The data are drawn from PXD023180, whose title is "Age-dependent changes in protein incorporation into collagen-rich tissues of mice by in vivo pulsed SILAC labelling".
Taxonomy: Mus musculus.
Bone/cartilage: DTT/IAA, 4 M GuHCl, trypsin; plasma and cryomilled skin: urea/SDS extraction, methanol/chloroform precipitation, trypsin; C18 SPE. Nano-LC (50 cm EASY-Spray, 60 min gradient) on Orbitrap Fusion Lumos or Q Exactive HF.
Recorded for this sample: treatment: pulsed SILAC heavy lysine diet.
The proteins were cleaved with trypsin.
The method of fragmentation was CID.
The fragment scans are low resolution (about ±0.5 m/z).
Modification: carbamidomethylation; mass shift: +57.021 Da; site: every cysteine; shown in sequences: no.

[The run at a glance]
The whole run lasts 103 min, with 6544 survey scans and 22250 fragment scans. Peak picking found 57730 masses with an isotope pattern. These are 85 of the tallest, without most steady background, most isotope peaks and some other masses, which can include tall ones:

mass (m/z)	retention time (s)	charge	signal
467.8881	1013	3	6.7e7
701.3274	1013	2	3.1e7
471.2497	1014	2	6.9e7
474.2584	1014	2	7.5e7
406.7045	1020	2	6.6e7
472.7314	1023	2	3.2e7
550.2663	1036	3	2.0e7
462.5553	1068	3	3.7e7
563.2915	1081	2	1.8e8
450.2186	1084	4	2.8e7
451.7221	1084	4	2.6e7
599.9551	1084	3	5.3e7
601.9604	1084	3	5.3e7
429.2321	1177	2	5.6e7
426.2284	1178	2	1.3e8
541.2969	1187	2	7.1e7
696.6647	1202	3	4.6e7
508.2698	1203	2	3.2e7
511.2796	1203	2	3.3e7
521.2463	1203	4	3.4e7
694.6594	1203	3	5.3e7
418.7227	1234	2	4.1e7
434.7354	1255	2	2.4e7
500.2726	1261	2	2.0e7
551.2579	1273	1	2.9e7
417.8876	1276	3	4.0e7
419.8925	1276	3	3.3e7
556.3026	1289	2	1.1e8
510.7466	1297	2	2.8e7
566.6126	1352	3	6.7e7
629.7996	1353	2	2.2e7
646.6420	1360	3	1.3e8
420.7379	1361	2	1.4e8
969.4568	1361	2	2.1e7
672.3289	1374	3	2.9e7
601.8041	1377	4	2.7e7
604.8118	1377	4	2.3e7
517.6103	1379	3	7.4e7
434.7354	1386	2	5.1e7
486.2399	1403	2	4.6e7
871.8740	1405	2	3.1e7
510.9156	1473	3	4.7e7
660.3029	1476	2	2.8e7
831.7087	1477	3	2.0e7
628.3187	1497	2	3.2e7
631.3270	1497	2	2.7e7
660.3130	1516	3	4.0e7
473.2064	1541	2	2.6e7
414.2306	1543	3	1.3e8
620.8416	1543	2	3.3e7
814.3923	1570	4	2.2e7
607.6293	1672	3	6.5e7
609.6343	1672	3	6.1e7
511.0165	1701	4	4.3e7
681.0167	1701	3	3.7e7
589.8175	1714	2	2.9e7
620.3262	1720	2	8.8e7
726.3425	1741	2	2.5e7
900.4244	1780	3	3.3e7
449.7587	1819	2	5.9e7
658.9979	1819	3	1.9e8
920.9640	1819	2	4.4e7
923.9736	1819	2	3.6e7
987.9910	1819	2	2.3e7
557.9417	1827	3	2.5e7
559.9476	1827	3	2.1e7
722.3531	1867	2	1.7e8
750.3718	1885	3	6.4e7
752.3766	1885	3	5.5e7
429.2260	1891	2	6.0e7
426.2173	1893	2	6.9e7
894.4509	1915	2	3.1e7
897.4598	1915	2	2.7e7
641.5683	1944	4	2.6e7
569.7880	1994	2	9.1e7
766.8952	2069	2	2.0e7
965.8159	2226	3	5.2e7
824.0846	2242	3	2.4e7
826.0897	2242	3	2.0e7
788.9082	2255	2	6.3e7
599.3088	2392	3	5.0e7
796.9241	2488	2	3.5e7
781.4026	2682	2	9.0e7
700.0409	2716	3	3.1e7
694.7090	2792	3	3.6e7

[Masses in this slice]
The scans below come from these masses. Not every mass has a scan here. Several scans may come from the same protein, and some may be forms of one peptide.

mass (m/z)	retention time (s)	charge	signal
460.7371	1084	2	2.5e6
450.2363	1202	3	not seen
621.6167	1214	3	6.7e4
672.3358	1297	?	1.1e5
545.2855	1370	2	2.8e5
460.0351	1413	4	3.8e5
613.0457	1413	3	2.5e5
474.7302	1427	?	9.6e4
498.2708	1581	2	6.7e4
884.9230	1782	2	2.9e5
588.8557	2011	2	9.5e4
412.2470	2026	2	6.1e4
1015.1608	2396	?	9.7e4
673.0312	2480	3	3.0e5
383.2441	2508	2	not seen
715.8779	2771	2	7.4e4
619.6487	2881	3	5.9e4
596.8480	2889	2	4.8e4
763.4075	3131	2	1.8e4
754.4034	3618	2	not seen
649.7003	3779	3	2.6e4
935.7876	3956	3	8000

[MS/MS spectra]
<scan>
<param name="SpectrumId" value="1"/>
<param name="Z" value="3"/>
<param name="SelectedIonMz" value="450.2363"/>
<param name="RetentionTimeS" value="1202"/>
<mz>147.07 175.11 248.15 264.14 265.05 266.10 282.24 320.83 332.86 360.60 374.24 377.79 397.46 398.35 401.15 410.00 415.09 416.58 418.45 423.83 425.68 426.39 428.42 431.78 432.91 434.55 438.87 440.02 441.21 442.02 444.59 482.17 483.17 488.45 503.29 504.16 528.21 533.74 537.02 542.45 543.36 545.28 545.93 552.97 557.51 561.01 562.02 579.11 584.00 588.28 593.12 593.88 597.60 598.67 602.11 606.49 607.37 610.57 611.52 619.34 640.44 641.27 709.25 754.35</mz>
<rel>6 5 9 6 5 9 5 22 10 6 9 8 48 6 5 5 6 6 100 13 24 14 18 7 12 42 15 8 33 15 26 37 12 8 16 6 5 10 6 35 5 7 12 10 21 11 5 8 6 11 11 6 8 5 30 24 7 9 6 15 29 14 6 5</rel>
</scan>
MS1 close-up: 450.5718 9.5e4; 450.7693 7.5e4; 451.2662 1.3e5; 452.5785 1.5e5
What it could be:
1. HKTDLNHENLK [0.99]
From: Creatine kinase M-type (Ckm, P07310)
Labelled peaks:
147.07  y1
248.15  b2-H2O
266.10  b2
320.83  y5^2+
374.24  y3
377.79  y6^2+
423.83  b7^2+
434.55  y7^2+
444.59  precursor-H2O^3+
482.17  b4
483.17  b4 isotope
488.45  b8^2+
503.29  y4
504.16  y4 isotope
542.45  y9^2+
545.28  b9^2+
602.11  b10^2+
606.49  y10^2+
640.44  y5
641.27  y5 isotope
709.25  b6
754.35  y6

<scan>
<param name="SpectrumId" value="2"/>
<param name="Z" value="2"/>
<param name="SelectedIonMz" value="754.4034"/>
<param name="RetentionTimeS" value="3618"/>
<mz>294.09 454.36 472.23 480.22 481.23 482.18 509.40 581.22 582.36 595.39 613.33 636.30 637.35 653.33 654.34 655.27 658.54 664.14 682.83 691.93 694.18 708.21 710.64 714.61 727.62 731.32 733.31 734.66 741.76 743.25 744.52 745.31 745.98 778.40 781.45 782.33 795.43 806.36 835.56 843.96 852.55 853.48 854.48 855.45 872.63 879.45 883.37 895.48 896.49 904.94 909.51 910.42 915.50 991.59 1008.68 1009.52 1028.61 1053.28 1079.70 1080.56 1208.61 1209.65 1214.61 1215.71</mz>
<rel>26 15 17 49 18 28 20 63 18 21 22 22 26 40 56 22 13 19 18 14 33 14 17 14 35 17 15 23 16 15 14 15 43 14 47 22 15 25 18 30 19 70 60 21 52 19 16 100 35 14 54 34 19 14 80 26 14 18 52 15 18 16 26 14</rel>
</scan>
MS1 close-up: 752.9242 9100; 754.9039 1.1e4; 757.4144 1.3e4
What it could be:
1. LSVEALNSLTGEFK [0.99]
From: Creatine kinase M-type (Ckm, P07310)
Labelled peaks:
294.09  y2
472.23  a5
480.22  y4
481.23  y4 isotope
482.18  b5-H2O
581.22  y5
582.36  y5 isotope
595.39  b6-H2O
613.33  b6
654.34  y12^2+
694.18  y6
727.62  b7
745.31  precursor-H2O^2+
781.45  y7
782.33  y7 isotope
895.48  y8
896.49  y8 isotope
909.51  b9-H2O
910.42  b9-H2O isotope
991.59  y9-NH3
1008.68  y9
1009.52  y9 isotope
1028.61  b10
1079.70  y10
1080.56  y10 isotope
1208.61  y11
1209.65  y11 isotope
1214.61  b12
1215.71  b12 isotope

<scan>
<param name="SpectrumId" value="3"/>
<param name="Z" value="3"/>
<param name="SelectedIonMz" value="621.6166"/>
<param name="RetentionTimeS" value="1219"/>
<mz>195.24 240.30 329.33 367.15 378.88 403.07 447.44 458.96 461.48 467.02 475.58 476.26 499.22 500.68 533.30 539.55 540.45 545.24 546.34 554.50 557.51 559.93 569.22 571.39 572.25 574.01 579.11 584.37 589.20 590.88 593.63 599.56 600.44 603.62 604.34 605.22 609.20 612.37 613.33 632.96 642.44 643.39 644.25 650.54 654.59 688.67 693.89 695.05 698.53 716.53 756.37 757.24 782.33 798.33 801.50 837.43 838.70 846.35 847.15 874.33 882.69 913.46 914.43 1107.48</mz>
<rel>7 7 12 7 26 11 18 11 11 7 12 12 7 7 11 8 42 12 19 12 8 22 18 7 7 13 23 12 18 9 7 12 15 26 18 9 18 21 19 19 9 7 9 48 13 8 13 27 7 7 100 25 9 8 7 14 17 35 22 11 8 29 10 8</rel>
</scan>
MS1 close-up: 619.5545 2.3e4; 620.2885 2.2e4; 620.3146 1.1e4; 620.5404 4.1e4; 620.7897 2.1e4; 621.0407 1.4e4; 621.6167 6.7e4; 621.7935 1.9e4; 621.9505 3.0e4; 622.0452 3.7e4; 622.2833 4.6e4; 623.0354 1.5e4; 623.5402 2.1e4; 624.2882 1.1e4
What it could be: unassigned

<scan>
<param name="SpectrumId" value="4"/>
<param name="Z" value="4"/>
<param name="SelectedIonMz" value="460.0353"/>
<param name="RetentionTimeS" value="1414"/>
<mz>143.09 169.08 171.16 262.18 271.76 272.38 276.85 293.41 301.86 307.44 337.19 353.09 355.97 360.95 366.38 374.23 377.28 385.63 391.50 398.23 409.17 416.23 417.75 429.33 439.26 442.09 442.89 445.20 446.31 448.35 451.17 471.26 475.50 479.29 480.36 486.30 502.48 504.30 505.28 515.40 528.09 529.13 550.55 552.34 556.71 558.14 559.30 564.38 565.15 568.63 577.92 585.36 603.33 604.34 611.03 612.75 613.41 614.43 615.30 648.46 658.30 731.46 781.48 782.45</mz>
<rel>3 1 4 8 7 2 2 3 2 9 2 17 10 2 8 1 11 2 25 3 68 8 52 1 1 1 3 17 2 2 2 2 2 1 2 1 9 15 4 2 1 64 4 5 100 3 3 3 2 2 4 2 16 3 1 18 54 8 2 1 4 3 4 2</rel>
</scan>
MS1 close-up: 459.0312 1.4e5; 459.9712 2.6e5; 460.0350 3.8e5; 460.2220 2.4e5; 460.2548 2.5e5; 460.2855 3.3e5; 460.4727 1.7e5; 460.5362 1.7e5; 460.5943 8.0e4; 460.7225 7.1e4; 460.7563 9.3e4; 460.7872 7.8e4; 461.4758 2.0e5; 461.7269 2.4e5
What it could be:
1. K(+6)PAAAPAPAPAPAPAPAK(+6)PK(+6) [0.99]
From: Myosin light chain 1/3, skeletal muscle isoform (Myl1, P05977)
Labelled peaks:
271.76  b6^2+
276.85  y5^2+
307.44  b7^2+
353.09  y11^3+
355.97  b8^2+
366.38  y3-H2O
391.50  b9^2+
409.17  y13^3+
445.20  b5
446.31  b5 isotope
475.50  b11^2+
529.13  y11^2+
552.34  y5
564.38  y12^2+
612.75  y13^2+
781.48  b9
782.45  b9 isotope

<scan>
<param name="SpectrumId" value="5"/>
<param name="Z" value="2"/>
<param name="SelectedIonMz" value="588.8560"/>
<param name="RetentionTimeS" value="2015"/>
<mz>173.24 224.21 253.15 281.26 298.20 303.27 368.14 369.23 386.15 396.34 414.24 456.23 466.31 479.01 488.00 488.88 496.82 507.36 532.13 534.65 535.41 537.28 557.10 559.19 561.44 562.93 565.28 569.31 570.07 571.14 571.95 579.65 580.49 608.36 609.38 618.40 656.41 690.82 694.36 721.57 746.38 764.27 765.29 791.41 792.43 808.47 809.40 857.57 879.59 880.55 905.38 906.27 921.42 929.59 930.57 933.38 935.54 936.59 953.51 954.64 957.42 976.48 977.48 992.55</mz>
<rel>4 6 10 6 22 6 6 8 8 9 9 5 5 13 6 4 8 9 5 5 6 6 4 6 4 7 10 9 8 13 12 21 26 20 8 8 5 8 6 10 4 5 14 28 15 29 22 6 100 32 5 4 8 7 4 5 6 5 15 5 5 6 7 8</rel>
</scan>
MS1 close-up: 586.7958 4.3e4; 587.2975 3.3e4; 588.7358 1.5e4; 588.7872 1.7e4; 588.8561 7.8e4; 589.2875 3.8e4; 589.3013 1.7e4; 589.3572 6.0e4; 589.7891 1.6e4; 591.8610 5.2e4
What it could be:
1. YK(+6)ASIAALEAK(+6) [0.99]
From: Myosin-9 (Myh9, Q8VDD5)
Labelled peaks:
224.21  y2
281.26  b2-NH3
298.20  b2
369.23  b3
456.23  b4
466.31  y4
507.36  y10^2+
537.28  y5
569.31  b5
579.65  precursor-H2O^2+
608.36  y6
609.38  y6 isotope
694.36  b7-NH3
721.57  y7
791.41  y8-NH3
792.43  y8-NH3 isotope
808.47  y8
879.59  y9
880.55  y9 isotope
935.54  b9-H2O
953.51  b9
954.64  b9 isotope

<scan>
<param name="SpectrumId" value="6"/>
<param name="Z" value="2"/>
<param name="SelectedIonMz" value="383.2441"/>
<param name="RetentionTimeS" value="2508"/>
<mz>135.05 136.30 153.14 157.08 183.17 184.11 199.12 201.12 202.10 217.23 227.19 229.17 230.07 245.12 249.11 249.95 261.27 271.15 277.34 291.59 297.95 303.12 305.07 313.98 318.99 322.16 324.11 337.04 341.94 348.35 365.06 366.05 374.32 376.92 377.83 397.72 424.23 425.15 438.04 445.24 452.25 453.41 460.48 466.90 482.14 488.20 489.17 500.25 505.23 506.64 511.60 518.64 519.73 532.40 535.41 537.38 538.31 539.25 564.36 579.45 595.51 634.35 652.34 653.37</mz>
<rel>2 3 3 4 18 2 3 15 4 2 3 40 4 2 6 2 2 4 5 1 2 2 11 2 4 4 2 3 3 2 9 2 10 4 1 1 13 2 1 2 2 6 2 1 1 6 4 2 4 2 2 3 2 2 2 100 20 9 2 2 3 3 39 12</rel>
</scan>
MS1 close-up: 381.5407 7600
What it could be:
1. IDLSAIK(+6) [0.98]
From: Myosin light chain 1/3, skeletal muscle isoform (Myl1, P05977) (or a close relative)
Labelled peaks:
153.14  y1
201.12  a2
229.17  b2
324.11  b3-H2O
374.32  precursor-H2O^2+
424.23  y4
425.15  y4 isotope
500.25  b5
537.38  y5
538.31  y5 isotope
634.35  y6-H2O
652.34  y6
653.37  y6 isotope

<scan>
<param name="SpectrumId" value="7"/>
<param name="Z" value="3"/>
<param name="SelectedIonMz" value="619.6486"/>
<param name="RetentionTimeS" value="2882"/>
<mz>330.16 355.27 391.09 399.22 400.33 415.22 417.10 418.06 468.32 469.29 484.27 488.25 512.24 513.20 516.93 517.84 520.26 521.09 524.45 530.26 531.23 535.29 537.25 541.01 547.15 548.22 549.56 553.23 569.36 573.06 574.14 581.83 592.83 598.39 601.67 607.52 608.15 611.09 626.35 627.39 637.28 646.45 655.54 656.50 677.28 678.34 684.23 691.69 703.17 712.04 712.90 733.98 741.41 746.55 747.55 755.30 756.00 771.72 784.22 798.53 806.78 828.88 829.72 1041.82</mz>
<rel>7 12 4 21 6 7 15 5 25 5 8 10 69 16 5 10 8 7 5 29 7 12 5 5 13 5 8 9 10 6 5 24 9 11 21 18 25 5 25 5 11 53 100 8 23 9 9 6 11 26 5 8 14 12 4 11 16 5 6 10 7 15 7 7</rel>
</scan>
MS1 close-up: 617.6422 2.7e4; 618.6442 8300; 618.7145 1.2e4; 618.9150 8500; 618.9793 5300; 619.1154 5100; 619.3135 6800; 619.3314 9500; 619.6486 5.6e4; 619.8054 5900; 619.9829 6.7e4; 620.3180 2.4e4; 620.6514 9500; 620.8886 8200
What it could be:
1. EAFSLFDK(+6)DGDGTITTK(+6) [0.99]
From: Calmodulin-1 (Calm1, P0DP26)
Labelled peaks:
330.16  b3-H2O
355.27  y3
417.10  b4-H2O
418.06  b4-H2O isotope
468.32  y4
469.29  y4 isotope
520.26  a5
524.45  y10^2+
530.26  b9^2+ or b5-H2O
553.23  y15^3+
569.36  y5
581.83  y11^2+
607.52  b11-H2O^2+
626.35  y6
627.39  y6 isotope
646.45  y12-H2O^2+
655.54  y12^2+
677.28  b6-H2O
678.34  b6-H2O isotope
712.04  y13^2+
741.41  y7
755.30  y14^2+
798.53  y8
828.88  y15^2+

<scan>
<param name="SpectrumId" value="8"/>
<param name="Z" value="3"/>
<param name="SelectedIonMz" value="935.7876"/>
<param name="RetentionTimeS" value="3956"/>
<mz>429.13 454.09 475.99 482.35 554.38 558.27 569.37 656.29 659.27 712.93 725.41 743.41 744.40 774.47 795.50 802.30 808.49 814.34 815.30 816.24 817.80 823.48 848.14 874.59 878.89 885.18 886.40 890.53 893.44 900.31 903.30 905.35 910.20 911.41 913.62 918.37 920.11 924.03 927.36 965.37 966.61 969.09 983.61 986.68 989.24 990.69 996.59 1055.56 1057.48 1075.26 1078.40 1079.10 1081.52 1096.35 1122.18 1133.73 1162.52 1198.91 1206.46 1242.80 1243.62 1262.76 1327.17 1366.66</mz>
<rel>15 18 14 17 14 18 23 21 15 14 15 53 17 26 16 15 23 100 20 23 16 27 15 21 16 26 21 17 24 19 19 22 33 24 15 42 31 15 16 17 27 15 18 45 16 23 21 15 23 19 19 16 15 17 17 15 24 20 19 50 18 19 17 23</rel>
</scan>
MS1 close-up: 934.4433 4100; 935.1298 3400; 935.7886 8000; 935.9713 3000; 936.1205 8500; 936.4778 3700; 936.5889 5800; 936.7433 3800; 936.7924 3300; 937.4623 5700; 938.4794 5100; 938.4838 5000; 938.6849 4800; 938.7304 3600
What it could be:
1. EK(+6)LCYVALDFENEMATAASSSSLEK(+6) [0.99]
From: Actin, alpha skeletal muscle (Acta1, P68134) (or a close relative)
Labelled peaks:
482.35  y4
569.37  y5
656.29  y6
659.27  y13^2+
725.41  y7-H2O
743.41  y7
744.40  y7 isotope
814.34  y8
815.30  y8 isotope
910.20  b15^2+
965.37  b8-H2O
983.61  b8
986.68  y10
996.59  b17^2+
1057.48  y11
1081.52  b9-NH3
1162.52  b21^2+
1262.76  b23^2+ or y23-H2O^2+
1327.17  b24^2+

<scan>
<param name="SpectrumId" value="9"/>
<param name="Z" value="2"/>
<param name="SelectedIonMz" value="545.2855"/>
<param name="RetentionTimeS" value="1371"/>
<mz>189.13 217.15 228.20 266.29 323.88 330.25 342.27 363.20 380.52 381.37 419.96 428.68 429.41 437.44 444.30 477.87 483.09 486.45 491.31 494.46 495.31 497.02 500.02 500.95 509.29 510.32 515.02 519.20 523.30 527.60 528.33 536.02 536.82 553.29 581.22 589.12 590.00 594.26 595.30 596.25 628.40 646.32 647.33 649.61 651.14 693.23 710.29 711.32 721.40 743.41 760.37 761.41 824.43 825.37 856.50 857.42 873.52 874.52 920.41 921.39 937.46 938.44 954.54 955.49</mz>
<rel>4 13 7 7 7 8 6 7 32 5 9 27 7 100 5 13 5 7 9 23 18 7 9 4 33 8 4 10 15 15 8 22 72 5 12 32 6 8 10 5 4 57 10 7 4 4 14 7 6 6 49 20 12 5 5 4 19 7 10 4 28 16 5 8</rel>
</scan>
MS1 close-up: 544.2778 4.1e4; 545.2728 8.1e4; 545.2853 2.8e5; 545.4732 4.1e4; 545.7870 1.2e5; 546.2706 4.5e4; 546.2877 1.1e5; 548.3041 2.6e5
What it could be:
1. TDLNHENLK(+6) [0.99]
From: Creatine kinase M-type (Ckm, P07310)
Labelled peaks:
189.13  a2
217.15  b2
266.29  y2
323.88  y5^2+
330.25  b3
363.20  y3-NH3
380.52  y6^2+
437.44  y7^2+
444.30  b4
491.31  y4-H2O
509.29  y4
510.32  y4 isotope
553.29  a5
581.22  b5
628.40  y5-H2O
646.32  y5
647.33  y5 isotope
693.23  b6-NH3
710.29  b6
711.32  b6 isotope
743.41  y6-NH3
760.37  y6
761.41  y6 isotope
824.43  b7
825.37  b7 isotope
856.50  y7-NH3
873.52  y7
874.52  y7 isotope
920.41  b8-NH3
921.39  b8-NH3 isotope
937.46  b8
938.44  b8 isotope

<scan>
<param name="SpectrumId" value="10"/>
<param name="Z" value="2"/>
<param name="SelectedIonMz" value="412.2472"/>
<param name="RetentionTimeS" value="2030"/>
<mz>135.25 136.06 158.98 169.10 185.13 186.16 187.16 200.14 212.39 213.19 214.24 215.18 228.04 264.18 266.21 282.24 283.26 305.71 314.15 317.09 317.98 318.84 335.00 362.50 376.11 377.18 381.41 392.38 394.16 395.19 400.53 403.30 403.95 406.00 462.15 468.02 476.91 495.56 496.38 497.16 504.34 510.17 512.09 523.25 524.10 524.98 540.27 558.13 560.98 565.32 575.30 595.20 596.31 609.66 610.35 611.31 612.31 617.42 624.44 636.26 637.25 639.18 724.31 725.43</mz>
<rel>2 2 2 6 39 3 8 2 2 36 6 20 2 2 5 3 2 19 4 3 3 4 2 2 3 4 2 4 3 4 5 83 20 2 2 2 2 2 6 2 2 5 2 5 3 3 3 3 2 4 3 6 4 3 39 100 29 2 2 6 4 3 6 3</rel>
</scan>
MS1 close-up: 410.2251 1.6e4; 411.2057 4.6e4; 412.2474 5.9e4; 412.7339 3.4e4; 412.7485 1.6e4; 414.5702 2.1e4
What it could be:
1. VLTDELK(+6) [0.98]
From: Transforming growth factor-beta-induced protein ig-h3 (Tgfbi, P82198)
Labelled peaks:
185.13  a2
213.19  b2
266.21  y2
314.15  b3
377.18  y3-H2O
395.19  y3
403.30  precursor-H2O^2+
403.95  precursor-NH3^2+
510.17  y4
540.27  b5-H2O
611.31  y5
612.31  y5 isotope
724.31  y6
725.43  y6 isotope

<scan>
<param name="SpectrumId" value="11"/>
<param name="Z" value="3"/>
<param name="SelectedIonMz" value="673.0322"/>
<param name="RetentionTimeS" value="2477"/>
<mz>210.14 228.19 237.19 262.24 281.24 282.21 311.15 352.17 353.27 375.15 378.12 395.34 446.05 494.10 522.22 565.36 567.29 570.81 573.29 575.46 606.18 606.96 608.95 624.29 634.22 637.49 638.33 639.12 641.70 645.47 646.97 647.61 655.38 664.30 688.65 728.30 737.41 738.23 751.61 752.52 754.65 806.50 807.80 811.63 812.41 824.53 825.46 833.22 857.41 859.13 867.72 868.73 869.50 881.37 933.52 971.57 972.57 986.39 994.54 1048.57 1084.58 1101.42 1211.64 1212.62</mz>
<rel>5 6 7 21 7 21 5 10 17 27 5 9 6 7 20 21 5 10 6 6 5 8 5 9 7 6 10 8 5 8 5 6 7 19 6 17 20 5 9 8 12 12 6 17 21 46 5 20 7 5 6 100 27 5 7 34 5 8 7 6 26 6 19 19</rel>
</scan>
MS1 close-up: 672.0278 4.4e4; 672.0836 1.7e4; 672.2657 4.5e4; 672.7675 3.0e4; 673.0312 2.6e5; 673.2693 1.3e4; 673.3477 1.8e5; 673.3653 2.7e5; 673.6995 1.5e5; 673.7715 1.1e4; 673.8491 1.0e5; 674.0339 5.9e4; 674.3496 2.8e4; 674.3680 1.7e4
What it could be:
1. FK(+6)LNYK(+6)PQEEYPDLSK(+6) [0.99]
From: Creatine kinase M-type (Ckm, P07310)
Labelled peaks:
282.21  b2
353.27  y3
395.34  b3
565.36  y5
624.29  y15^3+
645.47  b10^2+
655.38  b5-NH3
728.30  y6
806.50  b6
833.22  b13^2+
857.41  y7
868.73  y14^2+
986.39  y8
1211.64  y10

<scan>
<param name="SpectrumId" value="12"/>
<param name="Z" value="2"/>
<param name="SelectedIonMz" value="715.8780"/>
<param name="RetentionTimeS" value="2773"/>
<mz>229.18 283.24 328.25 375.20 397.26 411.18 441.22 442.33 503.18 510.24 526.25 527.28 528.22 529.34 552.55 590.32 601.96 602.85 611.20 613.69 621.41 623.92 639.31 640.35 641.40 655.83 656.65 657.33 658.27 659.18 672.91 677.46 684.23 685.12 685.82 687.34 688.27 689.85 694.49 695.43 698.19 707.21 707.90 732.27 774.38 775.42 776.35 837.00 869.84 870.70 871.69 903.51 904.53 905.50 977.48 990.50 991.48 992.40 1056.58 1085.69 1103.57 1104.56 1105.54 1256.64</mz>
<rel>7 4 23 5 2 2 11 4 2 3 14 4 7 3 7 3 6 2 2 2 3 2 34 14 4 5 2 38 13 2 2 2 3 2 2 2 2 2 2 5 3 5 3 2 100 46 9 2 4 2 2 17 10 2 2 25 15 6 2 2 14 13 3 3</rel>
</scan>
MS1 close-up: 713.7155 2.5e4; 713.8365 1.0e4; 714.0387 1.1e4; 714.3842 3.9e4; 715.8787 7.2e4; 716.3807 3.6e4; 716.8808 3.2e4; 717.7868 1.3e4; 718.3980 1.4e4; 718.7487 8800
What it could be:
1. DLVLSEPSSQSLR [0.99]
From: Collagen alpha-1(VII) chain (Col7a1, Q63870)
Labelled peaks:
229.18  b2
328.25  b3
375.20  y3
441.22  b4
442.33  b4 isotope
503.18  y4
510.24  b5-H2O
528.22  b5
529.34  b5 isotope
590.32  y5
601.96  y11^2+
639.31  b6-H2O
640.35  b6-H2O isotope
657.33  b6
658.27  b6 isotope
774.38  y7
775.42  y7 isotope
903.51  y8
904.53  y8 isotope
990.50  y9
991.48  y9 isotope
1056.58  b10
1085.69  y10-H2O
1103.57  y10
1256.64  b12

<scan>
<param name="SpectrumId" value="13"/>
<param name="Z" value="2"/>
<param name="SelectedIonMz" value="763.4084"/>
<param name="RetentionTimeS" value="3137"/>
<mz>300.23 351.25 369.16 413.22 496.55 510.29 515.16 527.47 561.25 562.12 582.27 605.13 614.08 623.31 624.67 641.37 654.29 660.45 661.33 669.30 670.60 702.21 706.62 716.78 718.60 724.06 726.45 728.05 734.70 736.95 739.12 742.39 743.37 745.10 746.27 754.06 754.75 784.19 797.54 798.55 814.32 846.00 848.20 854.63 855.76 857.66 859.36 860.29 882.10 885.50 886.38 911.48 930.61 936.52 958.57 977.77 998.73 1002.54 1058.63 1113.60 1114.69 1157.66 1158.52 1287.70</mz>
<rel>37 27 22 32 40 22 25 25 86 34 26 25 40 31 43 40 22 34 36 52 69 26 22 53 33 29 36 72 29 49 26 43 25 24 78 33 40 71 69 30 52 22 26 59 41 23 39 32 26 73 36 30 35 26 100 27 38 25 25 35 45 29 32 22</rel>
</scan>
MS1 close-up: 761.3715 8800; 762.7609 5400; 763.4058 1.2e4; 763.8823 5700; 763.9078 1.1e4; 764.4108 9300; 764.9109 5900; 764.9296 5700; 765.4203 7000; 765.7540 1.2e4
What it could be:
1. SVLLDLTDSNVESK(+6) [0.99]
From: CD109 antigen (Cd109, Q8R422)
Labelled peaks:
300.23  b3
351.25  y3-H2O
369.16  y3
413.22  b4
510.29  b5-H2O
582.27  y5
614.08  y11^2+
623.31  b6-H2O
641.37  b6
669.30  y6
670.60  y12^2+
742.39  b7
743.37  b7 isotope
754.75  precursor-H2O^2+
784.19  y7
857.66  b8
885.50  y8
886.38  y8 isotope
998.73  y9
1058.63  b10
1113.60  y10
1157.66  b11

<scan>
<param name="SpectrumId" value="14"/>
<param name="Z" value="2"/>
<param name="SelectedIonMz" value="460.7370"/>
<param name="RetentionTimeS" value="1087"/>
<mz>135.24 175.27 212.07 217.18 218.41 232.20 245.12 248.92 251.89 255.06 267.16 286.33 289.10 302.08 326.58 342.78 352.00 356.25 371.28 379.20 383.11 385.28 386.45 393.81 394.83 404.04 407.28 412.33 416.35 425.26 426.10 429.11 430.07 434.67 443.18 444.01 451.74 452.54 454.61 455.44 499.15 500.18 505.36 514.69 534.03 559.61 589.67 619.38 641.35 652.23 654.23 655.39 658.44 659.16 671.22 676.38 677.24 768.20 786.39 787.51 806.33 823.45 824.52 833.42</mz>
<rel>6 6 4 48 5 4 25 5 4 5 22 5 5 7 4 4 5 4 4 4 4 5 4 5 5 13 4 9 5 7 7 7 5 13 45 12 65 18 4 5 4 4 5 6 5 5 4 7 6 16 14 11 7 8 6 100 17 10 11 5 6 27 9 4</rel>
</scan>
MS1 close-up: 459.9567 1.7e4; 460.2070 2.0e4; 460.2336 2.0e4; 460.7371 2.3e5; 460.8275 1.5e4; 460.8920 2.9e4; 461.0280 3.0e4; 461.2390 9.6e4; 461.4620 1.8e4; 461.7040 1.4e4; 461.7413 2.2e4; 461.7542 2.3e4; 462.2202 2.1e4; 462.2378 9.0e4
What it could be:
1. PFGNTHNK(+6) [0.99]
From: Creatine kinase M-type (Ckm, P07310)
Labelled peaks:
217.18  a2
245.12  b2
267.16  y2
302.08  b3
404.04  y3
412.33  y7^2+
416.35  b4
451.74  precursor-H2O^2+
499.15  b5-H2O
505.36  y4
619.38  y5
654.23  b6
659.16  y6-NH3
676.38  y6
677.24  y6 isotope
768.20  b7
806.33  y7-NH3
823.45  y7
824.52  y7 isotope

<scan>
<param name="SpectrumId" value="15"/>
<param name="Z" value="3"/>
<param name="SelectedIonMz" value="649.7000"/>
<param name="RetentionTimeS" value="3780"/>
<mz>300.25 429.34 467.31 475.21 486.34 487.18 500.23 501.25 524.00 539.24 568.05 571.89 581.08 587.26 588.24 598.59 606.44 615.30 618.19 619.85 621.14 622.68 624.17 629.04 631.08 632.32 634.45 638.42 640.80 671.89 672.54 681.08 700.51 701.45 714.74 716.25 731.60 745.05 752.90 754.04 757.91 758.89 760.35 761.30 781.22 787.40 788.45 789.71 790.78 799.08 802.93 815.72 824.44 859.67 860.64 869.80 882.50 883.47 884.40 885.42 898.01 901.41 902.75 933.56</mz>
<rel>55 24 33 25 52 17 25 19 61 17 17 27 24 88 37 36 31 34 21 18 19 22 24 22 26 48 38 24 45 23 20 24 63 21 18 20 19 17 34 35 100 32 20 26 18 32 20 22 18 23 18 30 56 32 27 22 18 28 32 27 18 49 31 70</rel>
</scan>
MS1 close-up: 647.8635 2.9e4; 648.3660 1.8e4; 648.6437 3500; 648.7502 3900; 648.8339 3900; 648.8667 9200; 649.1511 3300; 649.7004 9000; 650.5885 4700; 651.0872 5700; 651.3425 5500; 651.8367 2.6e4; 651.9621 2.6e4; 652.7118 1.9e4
What it could be:
1. AVEK(+6)LSVEALNSLTGEFK(+6) [0.99]
From: Creatine kinase M-type (Ckm, P07310)
Labelled peaks:
300.25  y2 or b3
429.34  y3
467.31  b9^2+
486.34  y4
487.18  y4 isotope
524.00  b10^2+
581.08  b11^2+
587.26  y5
588.24  y5 isotope
634.45  b6
681.08  b13^2+
700.51  y6
701.45  y6 isotope
731.60  b14^2+
757.91  y14^2+
760.35  b15^2+
787.40  y7
788.45  y7 isotope
824.44  y15^2+ or b16^2+
883.47  y8-H2O
898.01  b17^2+
901.41  y8
933.56  b9

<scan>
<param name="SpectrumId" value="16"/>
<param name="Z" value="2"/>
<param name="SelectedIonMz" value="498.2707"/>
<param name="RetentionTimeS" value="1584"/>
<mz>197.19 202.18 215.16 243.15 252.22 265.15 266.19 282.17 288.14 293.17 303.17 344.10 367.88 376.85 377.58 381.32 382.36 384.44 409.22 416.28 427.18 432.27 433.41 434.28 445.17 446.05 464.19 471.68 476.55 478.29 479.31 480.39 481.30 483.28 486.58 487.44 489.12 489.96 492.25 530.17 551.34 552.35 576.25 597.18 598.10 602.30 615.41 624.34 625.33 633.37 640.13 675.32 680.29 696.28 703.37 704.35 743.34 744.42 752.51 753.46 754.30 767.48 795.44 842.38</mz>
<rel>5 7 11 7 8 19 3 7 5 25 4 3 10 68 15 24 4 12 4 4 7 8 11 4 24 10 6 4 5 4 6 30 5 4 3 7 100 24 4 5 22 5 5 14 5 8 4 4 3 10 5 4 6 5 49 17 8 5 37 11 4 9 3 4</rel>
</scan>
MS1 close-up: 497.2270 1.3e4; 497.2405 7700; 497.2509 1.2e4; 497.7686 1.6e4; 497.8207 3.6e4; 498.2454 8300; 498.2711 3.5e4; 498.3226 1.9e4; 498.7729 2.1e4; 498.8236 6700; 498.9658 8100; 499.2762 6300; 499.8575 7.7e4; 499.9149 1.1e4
What it could be:
1. EVSEAVVEK(+6) [0.99]
From: Basement membrane-specific heparan sulfate proteoglycan core protein (Hspg2, Q05793)
Labelled peaks:
265.15  y2-NH3
282.17  y2
288.14  a3
381.32  y3
382.36  y3 isotope
384.44  y7^2+
427.18  b4-H2O
445.17  b4
480.39  y4
481.30  y4 isotope
489.12  precursor-H2O^2+
551.34  y5
552.35  y5 isotope
615.41  b6
767.48  y7

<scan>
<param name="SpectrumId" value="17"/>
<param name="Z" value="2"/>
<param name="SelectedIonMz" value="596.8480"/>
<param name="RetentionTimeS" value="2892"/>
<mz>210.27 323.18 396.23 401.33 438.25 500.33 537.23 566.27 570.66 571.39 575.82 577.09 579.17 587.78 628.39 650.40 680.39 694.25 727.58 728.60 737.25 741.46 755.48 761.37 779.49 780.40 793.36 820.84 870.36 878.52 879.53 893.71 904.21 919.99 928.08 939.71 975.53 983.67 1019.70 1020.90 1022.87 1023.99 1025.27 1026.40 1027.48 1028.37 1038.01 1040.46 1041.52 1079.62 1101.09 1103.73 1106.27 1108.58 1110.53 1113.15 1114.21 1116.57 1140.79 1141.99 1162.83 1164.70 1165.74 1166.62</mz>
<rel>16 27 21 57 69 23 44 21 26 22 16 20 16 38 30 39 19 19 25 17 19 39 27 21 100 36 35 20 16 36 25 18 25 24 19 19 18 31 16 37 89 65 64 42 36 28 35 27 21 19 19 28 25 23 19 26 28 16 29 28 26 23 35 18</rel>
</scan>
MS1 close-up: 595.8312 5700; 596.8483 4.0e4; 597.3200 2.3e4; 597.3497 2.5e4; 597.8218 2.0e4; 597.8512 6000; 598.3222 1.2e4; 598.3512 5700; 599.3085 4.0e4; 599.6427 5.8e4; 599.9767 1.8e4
What it could be:
1. LGGSVELVDIGK(+6) [0.99]
From: Cytosolic non-specific dipeptidase (Cndp2, Q9D1A2)
Labelled peaks:
210.27  y2
323.18  y3
396.23  b5-H2O
438.25  y4
537.23  y5
587.78  precursor-H2O^2+
650.40  y6
755.48  b8
779.49  y7
780.40  y7 isotope
870.36  b9
878.52  y8
879.53  y8 isotope
983.67  b10
1040.46  b11
1041.52  b11 isotope
1079.62  y11

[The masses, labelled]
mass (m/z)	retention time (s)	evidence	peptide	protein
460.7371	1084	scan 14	PFGNTHNK(+6)	Ckm
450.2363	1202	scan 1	HKTDLNHENLK	Ckm
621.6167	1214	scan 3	no label	-
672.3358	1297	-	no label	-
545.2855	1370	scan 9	TDLNHENLK(+6)	Ckm
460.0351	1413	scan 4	K(+6)PAAAPAPAPAPAPAPAK(+6)PK(+6)	Myl1
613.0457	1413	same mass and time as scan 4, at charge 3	K(+6)PAAAPAPAPAPAPAPAK(+6)PK(+6)	Myl1
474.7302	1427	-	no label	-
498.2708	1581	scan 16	EVSEAVVEK(+6)	Hspg2
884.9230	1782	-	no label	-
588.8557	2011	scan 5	YK(+6)ASIAALEAK(+6)	Myh9
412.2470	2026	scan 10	VLTDELK(+6)	Tgfbi
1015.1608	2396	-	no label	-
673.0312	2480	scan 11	FK(+6)LNYK(+6)PQEEYPDLSK(+6)	Ckm
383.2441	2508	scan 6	IDLSAIK(+6)	Myl1 (or a close relative)
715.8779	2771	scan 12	DLVLSEPSSQSLR	Col7a1
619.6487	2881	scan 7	EAFSLFDK(+6)DGDGTITTK(+6)	Calm1
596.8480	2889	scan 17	LGGSVELVDIGK(+6)	Cndp2
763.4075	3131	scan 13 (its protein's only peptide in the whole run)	SVLLDLTDSNVESK(+6)	Cd109 (rests on one peptide)
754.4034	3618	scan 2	LSVEALNSLTGEFK	Ckm
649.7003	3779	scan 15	AVEK(+6)LSVEALNSLTGEFK(+6)	Ckm
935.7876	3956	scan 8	EK(+6)LCYVALDFENEMATAASSSSLEK(+6)	Acta1 (or a close relative)

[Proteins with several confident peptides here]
- Scans 1, 2, 9, 11, 14 and 15: 6 peptides of Creatine kinase M-type (Ckm, P07310). These scans cover residues 2-25, 106-116 and 153-170 of its 381 residues.
- Scans 4 and 6: 2 peptides of Myosin light chain 1/3, skeletal muscle isoform (Myl1, P05977). These scans cover residues 9-28 and 32-38 of its 188 residues. 1 of the peptides could also come from a close relative.